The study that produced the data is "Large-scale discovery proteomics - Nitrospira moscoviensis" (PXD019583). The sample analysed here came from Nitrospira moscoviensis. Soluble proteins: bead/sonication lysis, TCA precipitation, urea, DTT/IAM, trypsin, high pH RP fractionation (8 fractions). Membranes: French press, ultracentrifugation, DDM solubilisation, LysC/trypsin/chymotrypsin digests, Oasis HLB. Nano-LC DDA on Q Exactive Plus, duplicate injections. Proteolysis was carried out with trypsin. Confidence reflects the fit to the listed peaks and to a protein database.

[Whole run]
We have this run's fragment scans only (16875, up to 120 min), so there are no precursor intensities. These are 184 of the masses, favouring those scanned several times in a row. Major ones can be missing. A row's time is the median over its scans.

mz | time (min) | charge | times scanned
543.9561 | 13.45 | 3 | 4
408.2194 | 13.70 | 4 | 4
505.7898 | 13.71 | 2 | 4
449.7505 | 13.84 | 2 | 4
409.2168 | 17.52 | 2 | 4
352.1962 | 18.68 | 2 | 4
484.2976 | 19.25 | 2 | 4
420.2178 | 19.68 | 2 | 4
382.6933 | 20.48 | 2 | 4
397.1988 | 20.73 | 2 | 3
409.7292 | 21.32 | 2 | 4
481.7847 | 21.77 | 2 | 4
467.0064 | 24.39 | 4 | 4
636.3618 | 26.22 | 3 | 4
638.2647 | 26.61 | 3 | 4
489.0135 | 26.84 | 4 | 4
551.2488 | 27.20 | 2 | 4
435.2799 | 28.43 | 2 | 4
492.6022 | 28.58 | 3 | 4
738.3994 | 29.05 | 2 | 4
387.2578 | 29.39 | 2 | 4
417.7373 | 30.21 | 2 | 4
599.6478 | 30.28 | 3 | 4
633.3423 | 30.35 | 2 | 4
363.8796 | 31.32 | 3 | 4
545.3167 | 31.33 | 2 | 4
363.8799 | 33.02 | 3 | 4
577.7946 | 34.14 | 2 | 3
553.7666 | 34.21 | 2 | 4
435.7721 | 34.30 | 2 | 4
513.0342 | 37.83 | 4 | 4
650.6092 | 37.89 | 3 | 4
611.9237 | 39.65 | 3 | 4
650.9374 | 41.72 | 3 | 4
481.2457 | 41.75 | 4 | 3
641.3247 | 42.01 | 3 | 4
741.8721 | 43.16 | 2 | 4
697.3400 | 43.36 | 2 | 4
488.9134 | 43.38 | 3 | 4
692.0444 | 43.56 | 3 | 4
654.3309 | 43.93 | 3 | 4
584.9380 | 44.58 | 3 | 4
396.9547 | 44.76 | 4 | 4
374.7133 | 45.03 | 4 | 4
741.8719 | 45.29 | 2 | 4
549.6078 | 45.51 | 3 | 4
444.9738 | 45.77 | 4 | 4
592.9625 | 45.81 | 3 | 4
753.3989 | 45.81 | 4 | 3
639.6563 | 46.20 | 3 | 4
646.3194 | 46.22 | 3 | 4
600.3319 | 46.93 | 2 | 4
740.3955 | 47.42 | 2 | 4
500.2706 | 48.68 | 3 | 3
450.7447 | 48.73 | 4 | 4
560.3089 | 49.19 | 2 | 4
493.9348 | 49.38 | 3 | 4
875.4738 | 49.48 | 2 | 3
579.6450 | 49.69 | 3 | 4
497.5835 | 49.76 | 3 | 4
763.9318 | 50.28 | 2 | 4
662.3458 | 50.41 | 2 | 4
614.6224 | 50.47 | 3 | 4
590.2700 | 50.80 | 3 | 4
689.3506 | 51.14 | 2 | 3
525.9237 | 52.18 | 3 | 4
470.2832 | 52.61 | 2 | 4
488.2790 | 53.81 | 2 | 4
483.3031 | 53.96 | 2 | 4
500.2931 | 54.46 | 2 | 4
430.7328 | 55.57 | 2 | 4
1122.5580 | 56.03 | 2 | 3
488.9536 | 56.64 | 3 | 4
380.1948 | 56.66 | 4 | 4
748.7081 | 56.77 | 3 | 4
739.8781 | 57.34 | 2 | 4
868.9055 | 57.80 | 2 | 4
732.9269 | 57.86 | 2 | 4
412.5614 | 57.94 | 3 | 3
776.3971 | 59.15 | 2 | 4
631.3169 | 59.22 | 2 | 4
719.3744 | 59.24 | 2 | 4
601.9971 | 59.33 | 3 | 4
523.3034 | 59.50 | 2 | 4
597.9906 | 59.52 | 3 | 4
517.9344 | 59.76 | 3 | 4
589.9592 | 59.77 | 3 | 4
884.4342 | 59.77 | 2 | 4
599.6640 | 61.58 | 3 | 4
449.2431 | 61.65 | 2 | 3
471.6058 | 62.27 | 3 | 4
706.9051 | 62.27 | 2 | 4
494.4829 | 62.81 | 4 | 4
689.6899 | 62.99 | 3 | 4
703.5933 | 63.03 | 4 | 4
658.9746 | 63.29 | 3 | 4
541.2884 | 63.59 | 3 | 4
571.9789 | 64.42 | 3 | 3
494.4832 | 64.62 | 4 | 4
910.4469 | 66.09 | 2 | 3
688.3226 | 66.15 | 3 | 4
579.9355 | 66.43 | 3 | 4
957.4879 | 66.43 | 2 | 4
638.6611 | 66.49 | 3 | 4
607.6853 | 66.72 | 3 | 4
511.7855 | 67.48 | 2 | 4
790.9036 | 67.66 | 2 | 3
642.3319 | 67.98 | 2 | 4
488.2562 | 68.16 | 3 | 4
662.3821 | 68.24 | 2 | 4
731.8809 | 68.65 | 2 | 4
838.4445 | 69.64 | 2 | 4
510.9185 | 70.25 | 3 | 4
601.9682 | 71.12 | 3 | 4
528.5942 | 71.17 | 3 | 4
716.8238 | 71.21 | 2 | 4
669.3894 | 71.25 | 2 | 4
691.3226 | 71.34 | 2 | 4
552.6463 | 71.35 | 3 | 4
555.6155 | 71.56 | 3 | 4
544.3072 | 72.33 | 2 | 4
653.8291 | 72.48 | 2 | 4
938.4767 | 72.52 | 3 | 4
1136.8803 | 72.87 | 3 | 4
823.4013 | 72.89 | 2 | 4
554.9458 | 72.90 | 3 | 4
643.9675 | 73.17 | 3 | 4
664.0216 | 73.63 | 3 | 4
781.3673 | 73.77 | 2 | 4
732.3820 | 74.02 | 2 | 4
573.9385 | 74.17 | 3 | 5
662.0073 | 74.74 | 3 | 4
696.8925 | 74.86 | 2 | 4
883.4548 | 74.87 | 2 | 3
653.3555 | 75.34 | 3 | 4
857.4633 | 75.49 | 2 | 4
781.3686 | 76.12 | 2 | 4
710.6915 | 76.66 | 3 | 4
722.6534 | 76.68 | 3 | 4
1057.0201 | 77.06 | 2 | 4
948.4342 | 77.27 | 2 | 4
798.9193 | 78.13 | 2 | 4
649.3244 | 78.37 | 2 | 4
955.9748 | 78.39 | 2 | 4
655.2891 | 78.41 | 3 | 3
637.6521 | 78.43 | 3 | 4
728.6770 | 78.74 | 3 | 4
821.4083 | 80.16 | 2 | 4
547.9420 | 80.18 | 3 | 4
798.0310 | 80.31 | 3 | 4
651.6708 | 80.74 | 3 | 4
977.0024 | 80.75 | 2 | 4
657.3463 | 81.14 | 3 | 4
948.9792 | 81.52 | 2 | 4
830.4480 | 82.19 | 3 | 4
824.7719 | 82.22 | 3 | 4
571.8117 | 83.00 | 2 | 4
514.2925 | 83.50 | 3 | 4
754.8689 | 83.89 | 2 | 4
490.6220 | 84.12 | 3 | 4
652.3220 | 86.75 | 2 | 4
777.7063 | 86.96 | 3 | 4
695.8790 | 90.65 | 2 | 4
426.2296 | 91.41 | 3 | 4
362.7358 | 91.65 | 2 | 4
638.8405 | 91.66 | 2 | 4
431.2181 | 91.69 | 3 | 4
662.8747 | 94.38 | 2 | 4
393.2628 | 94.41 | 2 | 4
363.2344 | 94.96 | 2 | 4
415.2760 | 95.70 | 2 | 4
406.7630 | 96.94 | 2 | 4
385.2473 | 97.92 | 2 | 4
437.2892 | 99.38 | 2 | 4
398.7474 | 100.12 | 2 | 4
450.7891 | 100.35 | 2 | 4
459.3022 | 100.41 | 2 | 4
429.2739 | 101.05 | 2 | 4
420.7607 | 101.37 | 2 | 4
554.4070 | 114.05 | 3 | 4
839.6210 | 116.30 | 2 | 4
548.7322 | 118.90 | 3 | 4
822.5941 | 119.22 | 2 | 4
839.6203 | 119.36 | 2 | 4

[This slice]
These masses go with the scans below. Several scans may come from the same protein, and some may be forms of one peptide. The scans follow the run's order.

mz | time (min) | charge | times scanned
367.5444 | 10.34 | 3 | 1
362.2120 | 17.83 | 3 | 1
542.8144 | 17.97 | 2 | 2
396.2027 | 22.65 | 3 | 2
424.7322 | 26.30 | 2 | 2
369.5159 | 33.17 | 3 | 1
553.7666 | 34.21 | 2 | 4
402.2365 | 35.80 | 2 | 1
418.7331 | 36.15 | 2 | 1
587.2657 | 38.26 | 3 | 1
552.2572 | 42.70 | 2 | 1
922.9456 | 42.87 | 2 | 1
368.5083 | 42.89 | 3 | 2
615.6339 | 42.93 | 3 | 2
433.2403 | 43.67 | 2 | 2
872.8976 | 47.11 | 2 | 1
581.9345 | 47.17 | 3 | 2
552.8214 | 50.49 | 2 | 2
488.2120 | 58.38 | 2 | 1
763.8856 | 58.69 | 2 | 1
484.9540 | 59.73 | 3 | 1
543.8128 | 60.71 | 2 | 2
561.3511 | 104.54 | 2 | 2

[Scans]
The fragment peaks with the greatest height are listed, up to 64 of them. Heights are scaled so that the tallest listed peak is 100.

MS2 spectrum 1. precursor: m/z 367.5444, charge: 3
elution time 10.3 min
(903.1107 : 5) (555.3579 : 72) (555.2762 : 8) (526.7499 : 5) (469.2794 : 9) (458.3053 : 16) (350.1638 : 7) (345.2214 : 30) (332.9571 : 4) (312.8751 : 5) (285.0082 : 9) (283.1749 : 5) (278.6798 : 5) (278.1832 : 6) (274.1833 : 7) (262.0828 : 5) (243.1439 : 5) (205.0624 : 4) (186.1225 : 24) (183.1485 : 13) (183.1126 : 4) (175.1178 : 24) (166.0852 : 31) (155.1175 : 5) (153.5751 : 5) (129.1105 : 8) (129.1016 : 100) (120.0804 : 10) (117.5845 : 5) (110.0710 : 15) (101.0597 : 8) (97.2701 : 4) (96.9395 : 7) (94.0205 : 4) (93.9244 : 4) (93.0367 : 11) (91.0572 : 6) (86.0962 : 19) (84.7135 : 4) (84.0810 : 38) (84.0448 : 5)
Possible peptides:
* VM(+15.99)GGGKPIAVR	0.99
From: Glycine--tRNA ligase beta subunit (glyS, A0A0K2GG37)
Assigned peaks:
immonium K-NH3 84.08
immonium L/I 86.10
y1 175.12
b2-CH4SO 183.11
int GGK 243.14
int M(+15.99)GG 262.08
y2 274.18
y5++ 278.18
int GKP 283.17
y3 345.22
y4 458.31
y5 555.36

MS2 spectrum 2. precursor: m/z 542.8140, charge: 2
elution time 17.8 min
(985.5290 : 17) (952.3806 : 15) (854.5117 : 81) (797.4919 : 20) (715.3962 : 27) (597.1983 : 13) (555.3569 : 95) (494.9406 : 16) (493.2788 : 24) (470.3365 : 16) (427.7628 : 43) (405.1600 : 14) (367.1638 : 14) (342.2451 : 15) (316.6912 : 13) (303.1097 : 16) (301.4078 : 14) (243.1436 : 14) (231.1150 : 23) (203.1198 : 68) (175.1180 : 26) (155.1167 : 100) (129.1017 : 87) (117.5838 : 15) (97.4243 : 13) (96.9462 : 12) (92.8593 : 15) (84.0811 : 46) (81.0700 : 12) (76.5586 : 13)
Possible peptides:
* VMGGGKPIAVR	0.99
From: Glycine--tRNA ligase beta subunit (glyS, A0A0K2GG37)
Assigned peaks:
immonium K-NH3 84.08
y1 175.12
a2 203.12
b2 231.12
int GGK 243.14
int MGGG 303.11
y9++ 427.76
y10++ 493.28
y5 555.36
y8 797.49
y9 854.51

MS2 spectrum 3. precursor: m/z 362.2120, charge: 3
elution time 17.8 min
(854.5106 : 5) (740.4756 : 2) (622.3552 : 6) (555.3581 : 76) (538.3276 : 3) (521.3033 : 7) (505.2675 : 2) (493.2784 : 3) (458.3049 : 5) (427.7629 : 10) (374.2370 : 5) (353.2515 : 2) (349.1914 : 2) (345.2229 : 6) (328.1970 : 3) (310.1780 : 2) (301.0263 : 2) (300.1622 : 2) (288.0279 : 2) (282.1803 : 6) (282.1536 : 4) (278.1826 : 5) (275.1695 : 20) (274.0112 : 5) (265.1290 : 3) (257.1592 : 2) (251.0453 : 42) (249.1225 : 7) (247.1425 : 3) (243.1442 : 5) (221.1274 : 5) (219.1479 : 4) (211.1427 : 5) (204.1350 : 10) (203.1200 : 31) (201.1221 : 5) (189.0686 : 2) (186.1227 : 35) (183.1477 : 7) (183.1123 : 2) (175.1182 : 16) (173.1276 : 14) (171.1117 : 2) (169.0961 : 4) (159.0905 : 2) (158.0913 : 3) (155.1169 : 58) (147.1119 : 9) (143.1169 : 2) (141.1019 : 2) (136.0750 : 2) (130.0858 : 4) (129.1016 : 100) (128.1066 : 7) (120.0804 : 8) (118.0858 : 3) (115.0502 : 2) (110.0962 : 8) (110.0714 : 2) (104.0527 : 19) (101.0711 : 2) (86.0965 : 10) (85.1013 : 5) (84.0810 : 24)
The same neutral mass as scan 2, at another charge and at about the same time. Shared peaks include that scan's y1, y5, y9, y9++ and y10++.
Possible peptides:
* VMGGGKPIAVR	0.99
From: Glycine--tRNA ligase beta subunit (glyS, A0A0K2GG37)
Assigned peaks:
immonium K-NH3 84.08
immonium L/I 86.10
immonium M 104.05
y1-NH3 158.09
y1 175.12
a2 203.12
int GGK 243.14
y2-NH3 257.16
y5++ 278.18
int PIA 282.18
int GGGK 300.16
y3-NH3 328.20
y3 345.22
y9++ 427.76
y4 458.30
y10++ 493.28
y5-NH3 538.33
y5 555.36
y7 740.48
y9 854.51

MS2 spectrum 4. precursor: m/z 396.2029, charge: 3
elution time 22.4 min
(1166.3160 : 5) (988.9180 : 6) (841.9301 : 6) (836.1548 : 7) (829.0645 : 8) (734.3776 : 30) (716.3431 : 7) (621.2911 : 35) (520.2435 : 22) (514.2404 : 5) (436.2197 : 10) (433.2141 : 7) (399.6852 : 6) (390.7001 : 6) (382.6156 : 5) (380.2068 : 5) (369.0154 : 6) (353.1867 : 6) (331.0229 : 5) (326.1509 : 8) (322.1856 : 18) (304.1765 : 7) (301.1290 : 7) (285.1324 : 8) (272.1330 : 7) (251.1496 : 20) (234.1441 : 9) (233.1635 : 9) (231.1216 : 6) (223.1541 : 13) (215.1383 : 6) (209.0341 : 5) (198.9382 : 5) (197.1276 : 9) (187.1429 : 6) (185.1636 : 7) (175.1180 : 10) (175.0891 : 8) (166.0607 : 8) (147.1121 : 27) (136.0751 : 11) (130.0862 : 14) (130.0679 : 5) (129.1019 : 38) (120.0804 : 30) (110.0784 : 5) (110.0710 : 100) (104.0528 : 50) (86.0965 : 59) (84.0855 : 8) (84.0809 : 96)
Possible peptides:
* MAIHLTSGSNR	0.99
From: HTH cro/C1-type domain-containing protein (NITMOv2_1377, A0A0K2GAA3)
Assigned peaks:
immonium L/I 86.10
immonium M 104.05
immonium H 110.07
a2 175.09
y1 175.12
int LT-CO 187.14
int LT-H2O 197.13
int LT 215.14
int IH-CO 223.15
int IH 251.15
y2-NH3 272.13
int AIH 322.19
y4 433.21
y8++ 436.22
y5 520.24
y6 621.29
y7 734.38

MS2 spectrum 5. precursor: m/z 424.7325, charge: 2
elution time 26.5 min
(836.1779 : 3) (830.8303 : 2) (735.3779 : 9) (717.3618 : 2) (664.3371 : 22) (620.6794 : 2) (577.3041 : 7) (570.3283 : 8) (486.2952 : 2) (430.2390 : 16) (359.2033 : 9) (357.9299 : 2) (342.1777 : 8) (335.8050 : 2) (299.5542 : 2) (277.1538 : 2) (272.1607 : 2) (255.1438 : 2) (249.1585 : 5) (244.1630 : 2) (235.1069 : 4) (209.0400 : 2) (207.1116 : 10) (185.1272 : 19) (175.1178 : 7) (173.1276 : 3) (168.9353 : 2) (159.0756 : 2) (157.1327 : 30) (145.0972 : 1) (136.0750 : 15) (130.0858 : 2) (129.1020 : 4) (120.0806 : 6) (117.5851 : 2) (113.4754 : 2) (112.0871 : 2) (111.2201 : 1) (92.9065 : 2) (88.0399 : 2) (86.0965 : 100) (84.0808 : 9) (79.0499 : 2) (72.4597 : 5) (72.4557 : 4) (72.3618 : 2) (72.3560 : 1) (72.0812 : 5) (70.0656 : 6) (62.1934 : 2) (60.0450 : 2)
Possible peptides:
* LASFAPSR	0.99
From: Bifunctional IPC transferase and DIPP synthase (NITMOv2_0605, A0A0K2G7U2)
Assigned peaks:
immonium S 60.05
immonium P 70.07
immonium L/I 86.10
immonium R-NH3 112.09
immonium F 120.08
a2 157.13
int AS 159.08
y1 175.12
b2 185.13
y4-NH3++ 207.11
int SF 235.11
a3 244.16
b3 272.16
y3-NH3 342.18
y3 359.20
y4 430.24
y5 577.30
y6 664.34
y7-H2O 717.36
y7 735.38

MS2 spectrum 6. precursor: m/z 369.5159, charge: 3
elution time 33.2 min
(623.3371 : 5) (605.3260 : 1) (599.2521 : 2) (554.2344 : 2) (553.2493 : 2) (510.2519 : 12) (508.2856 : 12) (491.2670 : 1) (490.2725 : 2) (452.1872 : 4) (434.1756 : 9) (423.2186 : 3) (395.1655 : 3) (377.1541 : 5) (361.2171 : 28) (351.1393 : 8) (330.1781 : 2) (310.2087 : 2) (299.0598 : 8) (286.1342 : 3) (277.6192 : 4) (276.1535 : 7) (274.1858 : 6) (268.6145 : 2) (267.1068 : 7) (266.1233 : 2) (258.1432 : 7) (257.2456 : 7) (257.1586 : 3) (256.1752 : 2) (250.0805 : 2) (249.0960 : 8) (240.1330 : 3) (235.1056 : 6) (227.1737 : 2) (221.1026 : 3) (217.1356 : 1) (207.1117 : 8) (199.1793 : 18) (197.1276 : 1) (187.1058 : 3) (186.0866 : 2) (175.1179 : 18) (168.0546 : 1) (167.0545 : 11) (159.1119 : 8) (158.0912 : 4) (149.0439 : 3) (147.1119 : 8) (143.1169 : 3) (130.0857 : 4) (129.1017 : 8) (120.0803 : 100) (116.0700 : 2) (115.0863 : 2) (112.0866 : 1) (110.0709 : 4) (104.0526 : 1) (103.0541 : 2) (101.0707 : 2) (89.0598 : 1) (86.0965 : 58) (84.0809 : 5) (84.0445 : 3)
Possible peptides:
* EHQGFFSVR	0.99
From: Glycine--tRNA ligase beta subunit (glyS, A0A0K2GG37)
Assigned peaks:
immonium E-H2O 84.04
immonium Q 101.07
immonium H 110.07
immonium R-NH3 112.09
immonium F 120.08
y1-NH3 158.09
int SV-CO 159.11
y1 175.12
int QG 186.09
int SV 187.11
int FS-CO 207.11
int FS 235.11
b2-H2O 249.10
y2-H2O 256.18
y2-NH3 257.16
int HQ 266.12
b2 267.11
y2 274.19
y3 361.22
b3-H2O 377.15
b3 395.17
b4-H2O 434.18
b4 452.19
y4-H2O 490.27
y4 508.29
b5 599.25

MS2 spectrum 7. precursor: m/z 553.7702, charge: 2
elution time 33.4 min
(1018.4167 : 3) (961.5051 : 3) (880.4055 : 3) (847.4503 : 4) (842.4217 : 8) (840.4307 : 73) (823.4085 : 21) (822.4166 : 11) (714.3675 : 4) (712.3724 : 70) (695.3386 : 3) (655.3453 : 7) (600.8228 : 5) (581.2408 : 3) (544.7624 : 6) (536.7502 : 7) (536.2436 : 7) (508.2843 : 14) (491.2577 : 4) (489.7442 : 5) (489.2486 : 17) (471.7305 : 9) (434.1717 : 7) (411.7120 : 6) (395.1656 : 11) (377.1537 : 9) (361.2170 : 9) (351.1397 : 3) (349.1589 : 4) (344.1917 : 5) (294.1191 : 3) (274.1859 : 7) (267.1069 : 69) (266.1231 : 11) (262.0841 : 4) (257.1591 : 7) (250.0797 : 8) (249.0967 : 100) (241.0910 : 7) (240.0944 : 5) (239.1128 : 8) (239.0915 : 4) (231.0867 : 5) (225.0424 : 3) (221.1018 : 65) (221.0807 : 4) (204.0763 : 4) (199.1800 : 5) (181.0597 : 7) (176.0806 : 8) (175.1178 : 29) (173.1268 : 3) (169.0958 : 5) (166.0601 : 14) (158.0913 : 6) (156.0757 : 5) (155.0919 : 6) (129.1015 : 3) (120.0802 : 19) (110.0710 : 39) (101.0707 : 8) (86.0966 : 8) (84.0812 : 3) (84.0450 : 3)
The same neutral mass as scan 6, in a different charge state and at about the same time. Shared peaks include that scan's b2, b3, y1, y2, y3 and y4.
Possible peptides:
* EHQGFFSVR	0.99
From: Glycine--tRNA ligase beta subunit (glyS, A0A0K2GG37)
Assigned peaks:
immonium E-H2O 84.05
immonium Q 101.07
immonium H 110.07
immonium F 120.08
y1-NH3 158.09
y1 175.12
a2 239.11
b2-H2O 249.10
y2-NH3 257.16
int HQ 266.12
b2 267.11
y2 274.19
y3-NH3 344.19
y3 361.22
b3-H2O 377.15
b3 395.17
y7-H2O++ 411.71
b4-H2O 434.17
y8++ 489.25
y4-NH3 491.26
y4 508.28
p-H2O++ 544.76
b5-H2O 581.24
y5 655.35
y6 712.37
y7-H2O 822.42
y7-NH3 823.41
y7 840.43

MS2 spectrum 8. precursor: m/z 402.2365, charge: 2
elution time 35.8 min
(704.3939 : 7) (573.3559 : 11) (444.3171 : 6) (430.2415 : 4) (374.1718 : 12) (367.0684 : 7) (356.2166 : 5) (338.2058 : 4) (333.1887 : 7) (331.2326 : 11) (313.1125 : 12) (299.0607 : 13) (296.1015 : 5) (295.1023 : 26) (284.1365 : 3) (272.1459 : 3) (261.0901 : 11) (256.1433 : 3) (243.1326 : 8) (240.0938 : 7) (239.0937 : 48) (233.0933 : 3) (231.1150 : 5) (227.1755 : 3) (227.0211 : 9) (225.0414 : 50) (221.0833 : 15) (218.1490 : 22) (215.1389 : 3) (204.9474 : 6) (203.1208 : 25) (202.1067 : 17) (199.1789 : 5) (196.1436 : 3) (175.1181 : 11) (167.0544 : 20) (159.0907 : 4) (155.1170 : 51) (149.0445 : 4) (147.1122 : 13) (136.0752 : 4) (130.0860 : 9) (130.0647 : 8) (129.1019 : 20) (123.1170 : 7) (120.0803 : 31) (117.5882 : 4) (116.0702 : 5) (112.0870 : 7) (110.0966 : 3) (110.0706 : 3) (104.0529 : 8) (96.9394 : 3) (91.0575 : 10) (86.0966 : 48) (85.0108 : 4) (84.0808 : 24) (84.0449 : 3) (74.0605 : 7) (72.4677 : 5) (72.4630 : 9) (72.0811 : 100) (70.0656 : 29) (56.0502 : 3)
Possible peptides:
* VMELLAK	0.99
From: Putative Response regulator (NITMOv2_1850, A0A0K2GBE2)
Assigned peaks:
immonium V 72.08
immonium E-H2O 84.04
immonium K-NH3 84.08
immonium L/I 86.10
immonium M 104.05
y1-H2O 129.10
y1-NH3 130.09
y1 147.11
a2 203.12
y2 218.15
b2 231.12
y3 331.23
int ELL-H2O 338.21
int ELL 356.22
int MEL 374.17
y4 444.32
y5 573.36
y6 704.39

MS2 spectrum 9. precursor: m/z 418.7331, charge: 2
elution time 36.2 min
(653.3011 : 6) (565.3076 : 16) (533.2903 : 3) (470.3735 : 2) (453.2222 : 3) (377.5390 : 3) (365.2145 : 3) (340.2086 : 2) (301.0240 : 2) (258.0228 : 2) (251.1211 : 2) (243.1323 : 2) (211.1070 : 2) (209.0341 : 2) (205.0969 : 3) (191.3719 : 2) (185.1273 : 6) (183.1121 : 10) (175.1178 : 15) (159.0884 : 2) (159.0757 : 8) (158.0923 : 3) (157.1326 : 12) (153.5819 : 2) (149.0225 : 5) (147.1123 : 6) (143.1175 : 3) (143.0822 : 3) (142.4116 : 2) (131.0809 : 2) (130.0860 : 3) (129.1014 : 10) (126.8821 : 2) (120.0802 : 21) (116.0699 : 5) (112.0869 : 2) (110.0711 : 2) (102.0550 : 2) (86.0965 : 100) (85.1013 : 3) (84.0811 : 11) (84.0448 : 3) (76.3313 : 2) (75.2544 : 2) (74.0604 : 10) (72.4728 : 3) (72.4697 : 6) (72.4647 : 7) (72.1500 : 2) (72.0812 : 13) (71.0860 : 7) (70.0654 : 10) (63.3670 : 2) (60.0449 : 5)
Possible peptides: none found

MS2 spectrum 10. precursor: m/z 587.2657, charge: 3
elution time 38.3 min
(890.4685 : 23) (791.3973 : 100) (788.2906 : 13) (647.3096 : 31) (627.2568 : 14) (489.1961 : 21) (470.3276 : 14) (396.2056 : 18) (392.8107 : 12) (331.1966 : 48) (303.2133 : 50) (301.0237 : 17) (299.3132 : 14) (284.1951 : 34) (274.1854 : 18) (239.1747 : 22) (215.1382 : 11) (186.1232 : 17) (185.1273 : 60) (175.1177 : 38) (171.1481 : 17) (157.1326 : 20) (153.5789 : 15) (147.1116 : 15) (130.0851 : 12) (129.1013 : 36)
Possible peptides:
* HLM(+15.99)GGDC(+57.02)LNVGC(+57.02)VPSK	0.90
From: Putative Mercuric reductase (NITMOv2_1011, A0A0K2G917)
Assigned peaks:
y1-H2O 129.10
y1-NH3 130.09
y1 147.11
y3 331.20
b6 627.26
y6 647.31

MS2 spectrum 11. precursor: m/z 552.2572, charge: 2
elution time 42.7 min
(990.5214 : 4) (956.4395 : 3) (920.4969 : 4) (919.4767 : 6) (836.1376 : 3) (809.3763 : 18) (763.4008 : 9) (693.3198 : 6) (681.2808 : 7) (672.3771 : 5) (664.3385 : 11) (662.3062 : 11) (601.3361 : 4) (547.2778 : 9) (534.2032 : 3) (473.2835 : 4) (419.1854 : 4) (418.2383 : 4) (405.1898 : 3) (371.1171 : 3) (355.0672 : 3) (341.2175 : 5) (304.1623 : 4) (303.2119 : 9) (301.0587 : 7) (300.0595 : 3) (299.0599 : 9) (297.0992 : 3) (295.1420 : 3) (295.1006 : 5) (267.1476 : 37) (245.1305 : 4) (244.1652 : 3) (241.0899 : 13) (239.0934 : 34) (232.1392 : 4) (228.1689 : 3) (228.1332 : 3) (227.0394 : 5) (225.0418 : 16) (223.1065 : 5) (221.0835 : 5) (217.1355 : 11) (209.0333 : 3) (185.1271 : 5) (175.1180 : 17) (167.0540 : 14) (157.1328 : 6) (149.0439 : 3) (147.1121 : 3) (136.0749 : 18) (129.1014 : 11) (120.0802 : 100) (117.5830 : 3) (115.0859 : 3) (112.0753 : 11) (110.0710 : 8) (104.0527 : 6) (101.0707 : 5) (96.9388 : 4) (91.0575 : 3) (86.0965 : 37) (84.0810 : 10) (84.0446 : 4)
Possible peptides:
* FFFDEDRK	0.99
From: Glycine--tRNA ligase beta subunit (glyS, A0A0K2GG37)
Assigned peaks:
immonium E-H2O 84.04
immonium K-NH3 84.08
immonium F 120.08
y1-H2O 129.10
y1 147.11
a2 267.15
b2 295.14
y2 303.21
y6++ 405.19
y3 418.24
y4 547.28
y5 662.31
y6 809.38
y7 956.44

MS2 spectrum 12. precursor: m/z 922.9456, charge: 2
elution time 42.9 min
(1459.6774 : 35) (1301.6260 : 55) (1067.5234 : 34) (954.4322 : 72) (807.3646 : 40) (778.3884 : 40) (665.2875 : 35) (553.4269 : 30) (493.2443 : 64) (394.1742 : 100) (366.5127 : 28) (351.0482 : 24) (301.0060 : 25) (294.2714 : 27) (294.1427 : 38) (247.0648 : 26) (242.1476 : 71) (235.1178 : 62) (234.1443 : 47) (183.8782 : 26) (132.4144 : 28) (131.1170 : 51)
Possible peptides:
* LQTSNPHIFAAGDVC(+57.02)SK	0.99
From: Putative Mercuric reductase (NITMOv2_1011, A0A0K2G917)
Assigned peaks:
y2 234.14
int PH 235.12
b2 242.15
y3 394.17
y4 493.24
y6 665.29
b7 778.39
y8 807.36
y9 954.43
y10 1067.52
y12 1301.63

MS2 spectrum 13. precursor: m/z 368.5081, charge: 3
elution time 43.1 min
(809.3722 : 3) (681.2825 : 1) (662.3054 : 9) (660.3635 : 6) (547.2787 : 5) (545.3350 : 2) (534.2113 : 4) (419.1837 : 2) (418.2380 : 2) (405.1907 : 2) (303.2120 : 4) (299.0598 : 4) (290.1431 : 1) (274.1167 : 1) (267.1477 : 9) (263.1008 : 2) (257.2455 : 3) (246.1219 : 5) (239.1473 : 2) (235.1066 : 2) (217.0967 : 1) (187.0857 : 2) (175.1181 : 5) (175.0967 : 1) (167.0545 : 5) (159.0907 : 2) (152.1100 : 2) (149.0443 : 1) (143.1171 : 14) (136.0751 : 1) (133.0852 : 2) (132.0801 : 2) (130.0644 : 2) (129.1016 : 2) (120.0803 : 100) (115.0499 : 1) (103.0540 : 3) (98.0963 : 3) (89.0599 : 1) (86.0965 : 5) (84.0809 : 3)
Same neutral mass as scan 11, in a different charge state and at about the same time. Shared peaks include scan 11's y2, y3, y4, y5, y6 and y6++.
Possible peptides:
* FFFDEDRK	0.99
From: Glycine--tRNA ligase beta subunit (glyS, A0A0K2GG37)
Assigned peaks:
immonium K-NH3 84.08
immonium F 120.08
y1-H2O 129.10
y2++ 152.11
int FD-CO 235.11
int FD 263.10
a2 267.15
y2 303.21
y6++ 405.19
y3 418.24
y4 547.28
y5 662.31
y6 809.37

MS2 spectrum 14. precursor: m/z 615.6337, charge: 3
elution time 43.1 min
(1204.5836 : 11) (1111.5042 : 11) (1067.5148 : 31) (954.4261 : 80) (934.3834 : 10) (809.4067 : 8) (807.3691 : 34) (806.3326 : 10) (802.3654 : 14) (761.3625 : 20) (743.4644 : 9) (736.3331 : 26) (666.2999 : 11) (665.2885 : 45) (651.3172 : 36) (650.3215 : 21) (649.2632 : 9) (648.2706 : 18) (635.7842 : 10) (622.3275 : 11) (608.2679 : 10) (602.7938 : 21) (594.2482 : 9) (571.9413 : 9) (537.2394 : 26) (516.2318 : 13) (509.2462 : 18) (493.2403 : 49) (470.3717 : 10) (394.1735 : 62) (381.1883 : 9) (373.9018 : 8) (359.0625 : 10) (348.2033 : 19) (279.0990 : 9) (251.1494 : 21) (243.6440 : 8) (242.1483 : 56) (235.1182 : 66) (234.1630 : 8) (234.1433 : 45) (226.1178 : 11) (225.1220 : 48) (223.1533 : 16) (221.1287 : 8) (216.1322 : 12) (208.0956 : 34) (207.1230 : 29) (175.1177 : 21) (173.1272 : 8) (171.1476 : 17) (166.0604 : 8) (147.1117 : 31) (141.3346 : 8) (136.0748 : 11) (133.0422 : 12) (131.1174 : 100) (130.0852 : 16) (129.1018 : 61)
The same neutral mass as scan 12, at another charge and at about the same time. Recurring here: that scan's b2, y2, y3, y4, y6, y8, y9 and y10.
Possible peptides:
* LQTSNPHIFAAGDVC(+57.02)SK	0.99
From: Putative Mercuric reductase (NITMOv2_1011, A0A0K2G917)
Assigned peaks:
y1-H2O 129.10
y1-NH3 130.09
immonium C(cam) 133.04
y1 147.11
int PH-CO 207.12
y2-H2O 216.13
int HI-CO 223.15
b2-NH3 225.12
y2 234.14
int PH 235.12
b2 242.15
int HI 251.15
int PHI 348.20
y3 394.17
y4 493.24
y11++ 602.79
y5 608.27
y6-NH3 648.27
y12++ 651.32
y6 665.29
y7 736.33
b7-NH3 761.36
y15++ 802.37
y8 807.37
y9 954.43
y10 1067.51
y11 1204.58

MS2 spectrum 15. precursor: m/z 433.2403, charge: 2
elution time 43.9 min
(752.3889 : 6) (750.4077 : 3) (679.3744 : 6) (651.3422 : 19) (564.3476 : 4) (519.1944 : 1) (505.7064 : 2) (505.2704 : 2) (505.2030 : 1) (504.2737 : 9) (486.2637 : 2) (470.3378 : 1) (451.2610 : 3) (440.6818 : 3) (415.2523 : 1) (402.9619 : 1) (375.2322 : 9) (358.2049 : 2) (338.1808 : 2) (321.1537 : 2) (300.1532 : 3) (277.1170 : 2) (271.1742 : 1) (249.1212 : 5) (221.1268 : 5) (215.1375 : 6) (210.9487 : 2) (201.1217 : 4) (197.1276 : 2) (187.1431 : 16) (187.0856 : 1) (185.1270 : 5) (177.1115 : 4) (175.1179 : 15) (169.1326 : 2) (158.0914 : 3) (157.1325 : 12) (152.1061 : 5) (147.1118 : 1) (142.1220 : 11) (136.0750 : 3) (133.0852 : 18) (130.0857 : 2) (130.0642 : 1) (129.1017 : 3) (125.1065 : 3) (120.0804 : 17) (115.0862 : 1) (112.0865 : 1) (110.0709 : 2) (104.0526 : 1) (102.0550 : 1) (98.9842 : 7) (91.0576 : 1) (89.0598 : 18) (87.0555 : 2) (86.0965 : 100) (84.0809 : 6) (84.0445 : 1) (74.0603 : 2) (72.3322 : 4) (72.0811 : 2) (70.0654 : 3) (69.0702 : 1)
Possible peptides:
* LTFESIR	0.99
From: Glycine--tRNA ligase beta subunit (glyS, A0A0K2GG37)
Assigned peaks:
immonium T 74.06
immonium E-H2O 84.04
immonium L/I 86.10
immonium E 102.06
immonium R-NH3 112.09
immonium F 120.08
y1-NH3 158.09
y1 175.12
a2 187.14
b2-H2O 197.13
int SI 201.12
b2 215.14
int TF-CO 221.13
int TF 249.12
y2-NH3 271.17
int FE 277.12
y3-NH3 358.20
y3 375.23
y4-H2O 486.26
y4 504.27
y5 651.34
y6 752.39

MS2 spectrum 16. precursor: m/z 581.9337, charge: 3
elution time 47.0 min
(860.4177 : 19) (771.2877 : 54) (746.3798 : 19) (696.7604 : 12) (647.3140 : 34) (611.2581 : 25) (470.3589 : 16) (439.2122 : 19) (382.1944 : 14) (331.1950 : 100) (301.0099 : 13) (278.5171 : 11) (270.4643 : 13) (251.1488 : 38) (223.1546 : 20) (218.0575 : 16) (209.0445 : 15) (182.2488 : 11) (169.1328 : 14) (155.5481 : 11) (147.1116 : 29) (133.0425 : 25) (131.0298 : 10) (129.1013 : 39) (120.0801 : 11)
Relative to scan 10, the neutral mass is about 16.00 Da lighter. The peaks in common include that scan's y1, y3 and y6. Shifted by that mass: scan 10's b6 to 611.26.
Possible peptides:
* HLMGGDC(+57.02)LNVGC(+57.02)VPSK	0.99
From: Putative Mercuric reductase (NITMOv2_1011, A0A0K2G917)
Assigned peaks:
y1-H2O 129.10
immonium C(cam) 133.04
y1 147.11
int GC(+57.02) 218.06
a2 223.15
b2 251.15
y3 331.20
b3 382.19
b4 439.21
b6 611.26
y6 647.31
y7 746.38
b7 771.29
y8 860.42

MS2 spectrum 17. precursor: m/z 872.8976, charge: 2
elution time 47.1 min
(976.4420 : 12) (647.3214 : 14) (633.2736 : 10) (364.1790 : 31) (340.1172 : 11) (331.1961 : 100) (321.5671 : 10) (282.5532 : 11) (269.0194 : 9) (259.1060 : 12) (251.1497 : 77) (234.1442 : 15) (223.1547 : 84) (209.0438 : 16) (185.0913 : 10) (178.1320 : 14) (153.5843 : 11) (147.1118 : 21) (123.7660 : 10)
Possible peptides:
* HLMGGDC(+57.02)LNVGC(+57.02)VPSK with an M+1 precursor	0.90
From: Putative Mercuric reductase (NITMOv2_1011, A0A0K2G917)
Assigned peaks:
y1 147.11
int PS 185.09
a2 223.15
y2 234.14
b2 251.15
y3 331.20
b3-H2O 364.18
y6 647.32

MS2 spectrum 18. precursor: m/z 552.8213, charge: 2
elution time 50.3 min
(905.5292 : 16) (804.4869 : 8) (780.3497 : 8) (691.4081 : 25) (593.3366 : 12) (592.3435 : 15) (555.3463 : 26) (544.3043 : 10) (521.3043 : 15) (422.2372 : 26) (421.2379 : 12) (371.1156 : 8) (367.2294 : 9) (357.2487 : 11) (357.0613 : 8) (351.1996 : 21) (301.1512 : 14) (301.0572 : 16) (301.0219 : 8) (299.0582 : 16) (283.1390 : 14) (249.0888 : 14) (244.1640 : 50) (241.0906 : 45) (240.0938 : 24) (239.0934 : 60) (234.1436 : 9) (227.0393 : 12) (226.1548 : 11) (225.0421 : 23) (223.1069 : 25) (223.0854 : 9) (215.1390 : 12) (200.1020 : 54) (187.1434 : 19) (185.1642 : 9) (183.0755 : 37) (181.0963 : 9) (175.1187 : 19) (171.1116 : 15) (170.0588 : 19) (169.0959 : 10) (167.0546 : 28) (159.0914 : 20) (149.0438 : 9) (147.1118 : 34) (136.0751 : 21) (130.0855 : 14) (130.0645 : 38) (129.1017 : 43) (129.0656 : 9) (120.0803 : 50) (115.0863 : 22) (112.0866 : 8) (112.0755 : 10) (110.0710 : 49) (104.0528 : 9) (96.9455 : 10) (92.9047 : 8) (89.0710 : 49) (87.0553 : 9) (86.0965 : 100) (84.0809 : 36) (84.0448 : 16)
Possible peptides:
* AQTIVAVAGFK	0.99
From: Glycine--tRNA ligase beta subunit (glyS, A0A0K2GG37)
Assigned peaks:
immonium Q-NH3 84.04
immonium K-NH3 84.08
immonium L/I 86.10
immonium F 120.08
y1-H2O 129.10
y1-NH3 130.09
y1 147.11
b2-NH3 183.08
b2 200.10
b3-H2O 283.14
b3 301.15
y3 351.20
y4 422.24
y5 521.30
p-NH3++ 544.30
y6 592.34
y7 691.41
y8 804.49
y9 905.53

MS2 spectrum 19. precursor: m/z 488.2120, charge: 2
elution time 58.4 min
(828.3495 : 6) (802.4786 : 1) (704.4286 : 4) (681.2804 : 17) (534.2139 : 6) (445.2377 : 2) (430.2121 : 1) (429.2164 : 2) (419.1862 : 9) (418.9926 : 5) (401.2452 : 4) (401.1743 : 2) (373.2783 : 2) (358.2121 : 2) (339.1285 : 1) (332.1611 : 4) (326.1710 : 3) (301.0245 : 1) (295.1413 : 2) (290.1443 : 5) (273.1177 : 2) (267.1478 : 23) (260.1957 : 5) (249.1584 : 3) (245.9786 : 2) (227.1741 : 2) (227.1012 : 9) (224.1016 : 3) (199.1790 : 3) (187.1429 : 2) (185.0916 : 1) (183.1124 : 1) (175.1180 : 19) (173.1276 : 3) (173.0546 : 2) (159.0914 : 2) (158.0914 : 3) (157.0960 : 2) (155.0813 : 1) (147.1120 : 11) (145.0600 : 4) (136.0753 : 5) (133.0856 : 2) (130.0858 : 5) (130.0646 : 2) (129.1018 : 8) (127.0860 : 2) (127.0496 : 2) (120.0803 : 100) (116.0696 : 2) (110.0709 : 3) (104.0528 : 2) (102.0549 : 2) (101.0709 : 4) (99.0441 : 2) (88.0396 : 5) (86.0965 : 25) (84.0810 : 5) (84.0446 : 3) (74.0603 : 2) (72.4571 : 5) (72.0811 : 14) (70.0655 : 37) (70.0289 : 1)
Against scan 11, this peptide measures about 128.09 Da lighter. The peaks in common include scan 11's b2. Moved by the same mass: scan 11's y2 to 175.12 (y1 here), y3 to 290.14 (y2 here), y4 to 419.19 (y3 here), y5 to 534.21 (y4 here), y6 to 681.28 (y5 here).
Possible peptides:
* FFFDEDR	0.99
From: Glycine--tRNA ligase beta subunit (glyS, A0A0K2GG37)
Assigned peaks:
immonium E-H2O 84.04
immonium D 88.04
immonium E 102.05
immonium F 120.08
y1-NH3 158.09
y1 175.12
a2 267.15
y2-NH3 273.12
y2 290.14
b2 295.14
y3-H2O 401.17
y3 419.19
y4 534.21
y5 681.28
y6 828.35

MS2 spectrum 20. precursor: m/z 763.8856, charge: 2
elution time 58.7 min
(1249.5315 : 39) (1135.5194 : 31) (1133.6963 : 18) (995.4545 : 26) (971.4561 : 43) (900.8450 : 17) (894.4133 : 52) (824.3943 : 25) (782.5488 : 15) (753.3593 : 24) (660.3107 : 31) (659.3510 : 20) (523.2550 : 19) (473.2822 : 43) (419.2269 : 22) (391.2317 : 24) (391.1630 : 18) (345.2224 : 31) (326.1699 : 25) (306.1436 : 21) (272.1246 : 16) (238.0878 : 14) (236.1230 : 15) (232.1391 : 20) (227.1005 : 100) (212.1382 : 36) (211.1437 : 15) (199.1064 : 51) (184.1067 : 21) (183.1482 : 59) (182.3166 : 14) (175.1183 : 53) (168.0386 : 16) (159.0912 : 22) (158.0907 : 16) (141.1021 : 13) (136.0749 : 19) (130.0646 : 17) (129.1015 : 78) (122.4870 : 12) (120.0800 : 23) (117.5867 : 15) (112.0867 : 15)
Possible peptides:
* (-17.03)-QPPILTPHPGEMAR	0.90
From: Bifunctional NAD(P)H-hydrate repair enzyme (nnr, A0A0K2GIS6)
Assigned peaks:
immonium R-NH3 112.09
y1-NH3 158.09
y1 175.12
b3 306.14
a4 391.23
b4 419.23
y6 660.31
y8 894.41

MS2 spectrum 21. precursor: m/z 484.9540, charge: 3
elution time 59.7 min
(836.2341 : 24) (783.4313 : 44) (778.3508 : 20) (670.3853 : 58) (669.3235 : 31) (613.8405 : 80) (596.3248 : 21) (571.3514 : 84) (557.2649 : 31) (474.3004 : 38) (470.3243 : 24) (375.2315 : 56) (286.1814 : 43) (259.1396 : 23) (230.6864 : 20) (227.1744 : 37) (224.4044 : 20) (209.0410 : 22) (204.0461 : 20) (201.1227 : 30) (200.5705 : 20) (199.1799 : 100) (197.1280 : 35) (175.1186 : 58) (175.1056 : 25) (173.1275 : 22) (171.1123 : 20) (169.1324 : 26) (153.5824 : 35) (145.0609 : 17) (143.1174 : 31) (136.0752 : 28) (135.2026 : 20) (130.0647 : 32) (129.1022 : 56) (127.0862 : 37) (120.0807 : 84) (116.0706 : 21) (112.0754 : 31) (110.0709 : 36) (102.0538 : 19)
Possible peptides:
* LLGLRDDVPVVTR	0.99
From: Putative Phosphoglycolate phosphatase (NITMOv2_2001, A0A0K2GBU9)
Assigned peaks:
int LG-CO 143.12
int VP-CO 169.13
int LG 171.11
int VT-CO 173.13
y1 175.12
int VP 197.13
a2 199.18
int VT 201.12
b2 227.17
y2-NH3 259.14
y5++ 286.18
y3 375.23
y4 474.30
y5 571.35
y11++ 613.84
y12++ 670.39
b7 783.43

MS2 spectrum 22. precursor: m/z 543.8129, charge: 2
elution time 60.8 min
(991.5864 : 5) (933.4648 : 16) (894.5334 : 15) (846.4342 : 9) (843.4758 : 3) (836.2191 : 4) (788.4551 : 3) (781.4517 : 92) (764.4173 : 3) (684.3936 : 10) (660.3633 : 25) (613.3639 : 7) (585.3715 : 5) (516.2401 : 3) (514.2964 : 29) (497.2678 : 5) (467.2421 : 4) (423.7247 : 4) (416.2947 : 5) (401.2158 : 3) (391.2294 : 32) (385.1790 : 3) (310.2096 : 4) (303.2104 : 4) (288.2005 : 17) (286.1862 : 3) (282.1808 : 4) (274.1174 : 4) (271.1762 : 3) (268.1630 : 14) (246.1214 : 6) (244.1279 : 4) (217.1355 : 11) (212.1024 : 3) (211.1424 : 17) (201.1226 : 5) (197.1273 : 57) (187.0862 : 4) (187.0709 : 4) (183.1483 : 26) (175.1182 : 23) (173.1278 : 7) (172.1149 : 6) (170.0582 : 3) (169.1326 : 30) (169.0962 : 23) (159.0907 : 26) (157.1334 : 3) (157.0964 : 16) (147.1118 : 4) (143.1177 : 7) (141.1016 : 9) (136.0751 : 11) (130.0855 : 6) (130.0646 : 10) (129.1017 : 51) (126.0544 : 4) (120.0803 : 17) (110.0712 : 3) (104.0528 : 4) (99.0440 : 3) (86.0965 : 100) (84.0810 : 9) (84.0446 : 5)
Possible peptides: no confident match

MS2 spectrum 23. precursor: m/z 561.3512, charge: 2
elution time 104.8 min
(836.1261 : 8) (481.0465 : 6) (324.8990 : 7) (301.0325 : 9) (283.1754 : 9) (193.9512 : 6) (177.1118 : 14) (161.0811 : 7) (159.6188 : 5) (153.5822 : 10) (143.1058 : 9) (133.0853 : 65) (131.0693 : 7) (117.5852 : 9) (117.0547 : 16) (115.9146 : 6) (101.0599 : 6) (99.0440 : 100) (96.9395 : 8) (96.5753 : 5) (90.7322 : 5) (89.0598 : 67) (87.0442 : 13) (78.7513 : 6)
Possible peptides: unknown

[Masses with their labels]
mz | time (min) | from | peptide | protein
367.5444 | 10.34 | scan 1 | VM(+15.99)GGGKPIAVR | glyS
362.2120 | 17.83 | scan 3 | VMGGGKPIAVR | glyS
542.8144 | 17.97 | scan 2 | VMGGGKPIAVR | glyS
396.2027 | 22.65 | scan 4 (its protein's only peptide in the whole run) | MAIHLTSGSNR | HTH cro/C1-type domain-containing protein (A0A0K2GAA3) (rests on one peptide)
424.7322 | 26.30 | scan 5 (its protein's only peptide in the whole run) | LASFAPSR | Bifunctional IPC transferase and DIPP synthase (A0A0K2G7U2) (rests on one peptide)
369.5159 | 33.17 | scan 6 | EHQGFFSVR | glyS
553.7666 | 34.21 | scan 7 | EHQGFFSVR | glyS
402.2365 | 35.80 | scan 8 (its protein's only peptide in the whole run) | VMELLAK | Putative Response regulator (A0A0K2GBE2) (rests on one peptide)
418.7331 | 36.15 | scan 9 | unassigned | -
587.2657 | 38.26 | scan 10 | HLM(+15.99)GGDC(+57.02)LNVGC(+57.02)VPSK | Putative Mercuric reductase (A0A0K2G917)
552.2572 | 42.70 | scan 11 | FFFDEDRK | glyS
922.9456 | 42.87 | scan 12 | LQTSNPHIFAAGDVC(+57.02)SK | Putative Mercuric reductase (A0A0K2G917)
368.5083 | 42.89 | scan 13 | FFFDEDRK | glyS
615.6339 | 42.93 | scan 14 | LQTSNPHIFAAGDVC(+57.02)SK | Putative Mercuric reductase (A0A0K2G917)
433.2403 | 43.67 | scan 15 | LTFESIR | glyS
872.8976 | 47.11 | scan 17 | HLMGGDC(+57.02)LNVGC(+57.02)VPSK with an M+1 precursor | Putative Mercuric reductase (A0A0K2G917)
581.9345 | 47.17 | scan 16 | HLMGGDC(+57.02)LNVGC(+57.02)VPSK | Putative Mercuric reductase (A0A0K2G917)
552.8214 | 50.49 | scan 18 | AQTIVAVAGFK | glyS
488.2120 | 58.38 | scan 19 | FFFDEDR | glyS
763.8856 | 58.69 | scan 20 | (-17.03)-QPPILTPHPGEMAR | nnr
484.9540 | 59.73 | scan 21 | LLGLRDDVPVVTR | Putative Phosphoglycolate phosphatase (A0A0K2GBU9)
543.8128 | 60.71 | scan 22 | unassigned | -
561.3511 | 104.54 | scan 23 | unassigned | -

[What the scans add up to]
- Scans 1, 2, 3, 6, 7, 11, 13, 15, 18 and 19: 6 peptides of Glycine--tRNA ligase beta subunit (glyS, A0A0K2GG37). These scans cover residues 70-76, 221-231, 313-321, 363-370 and 542-552 of its 736 residues.
- Scans 10, 12, 14, 16 and 17: 2 peptides of Putative Mercuric reductase (NITMOv2_1011, A0A0K2G917). These scans cover residues 68-83 and 331-347 of its 517 residues.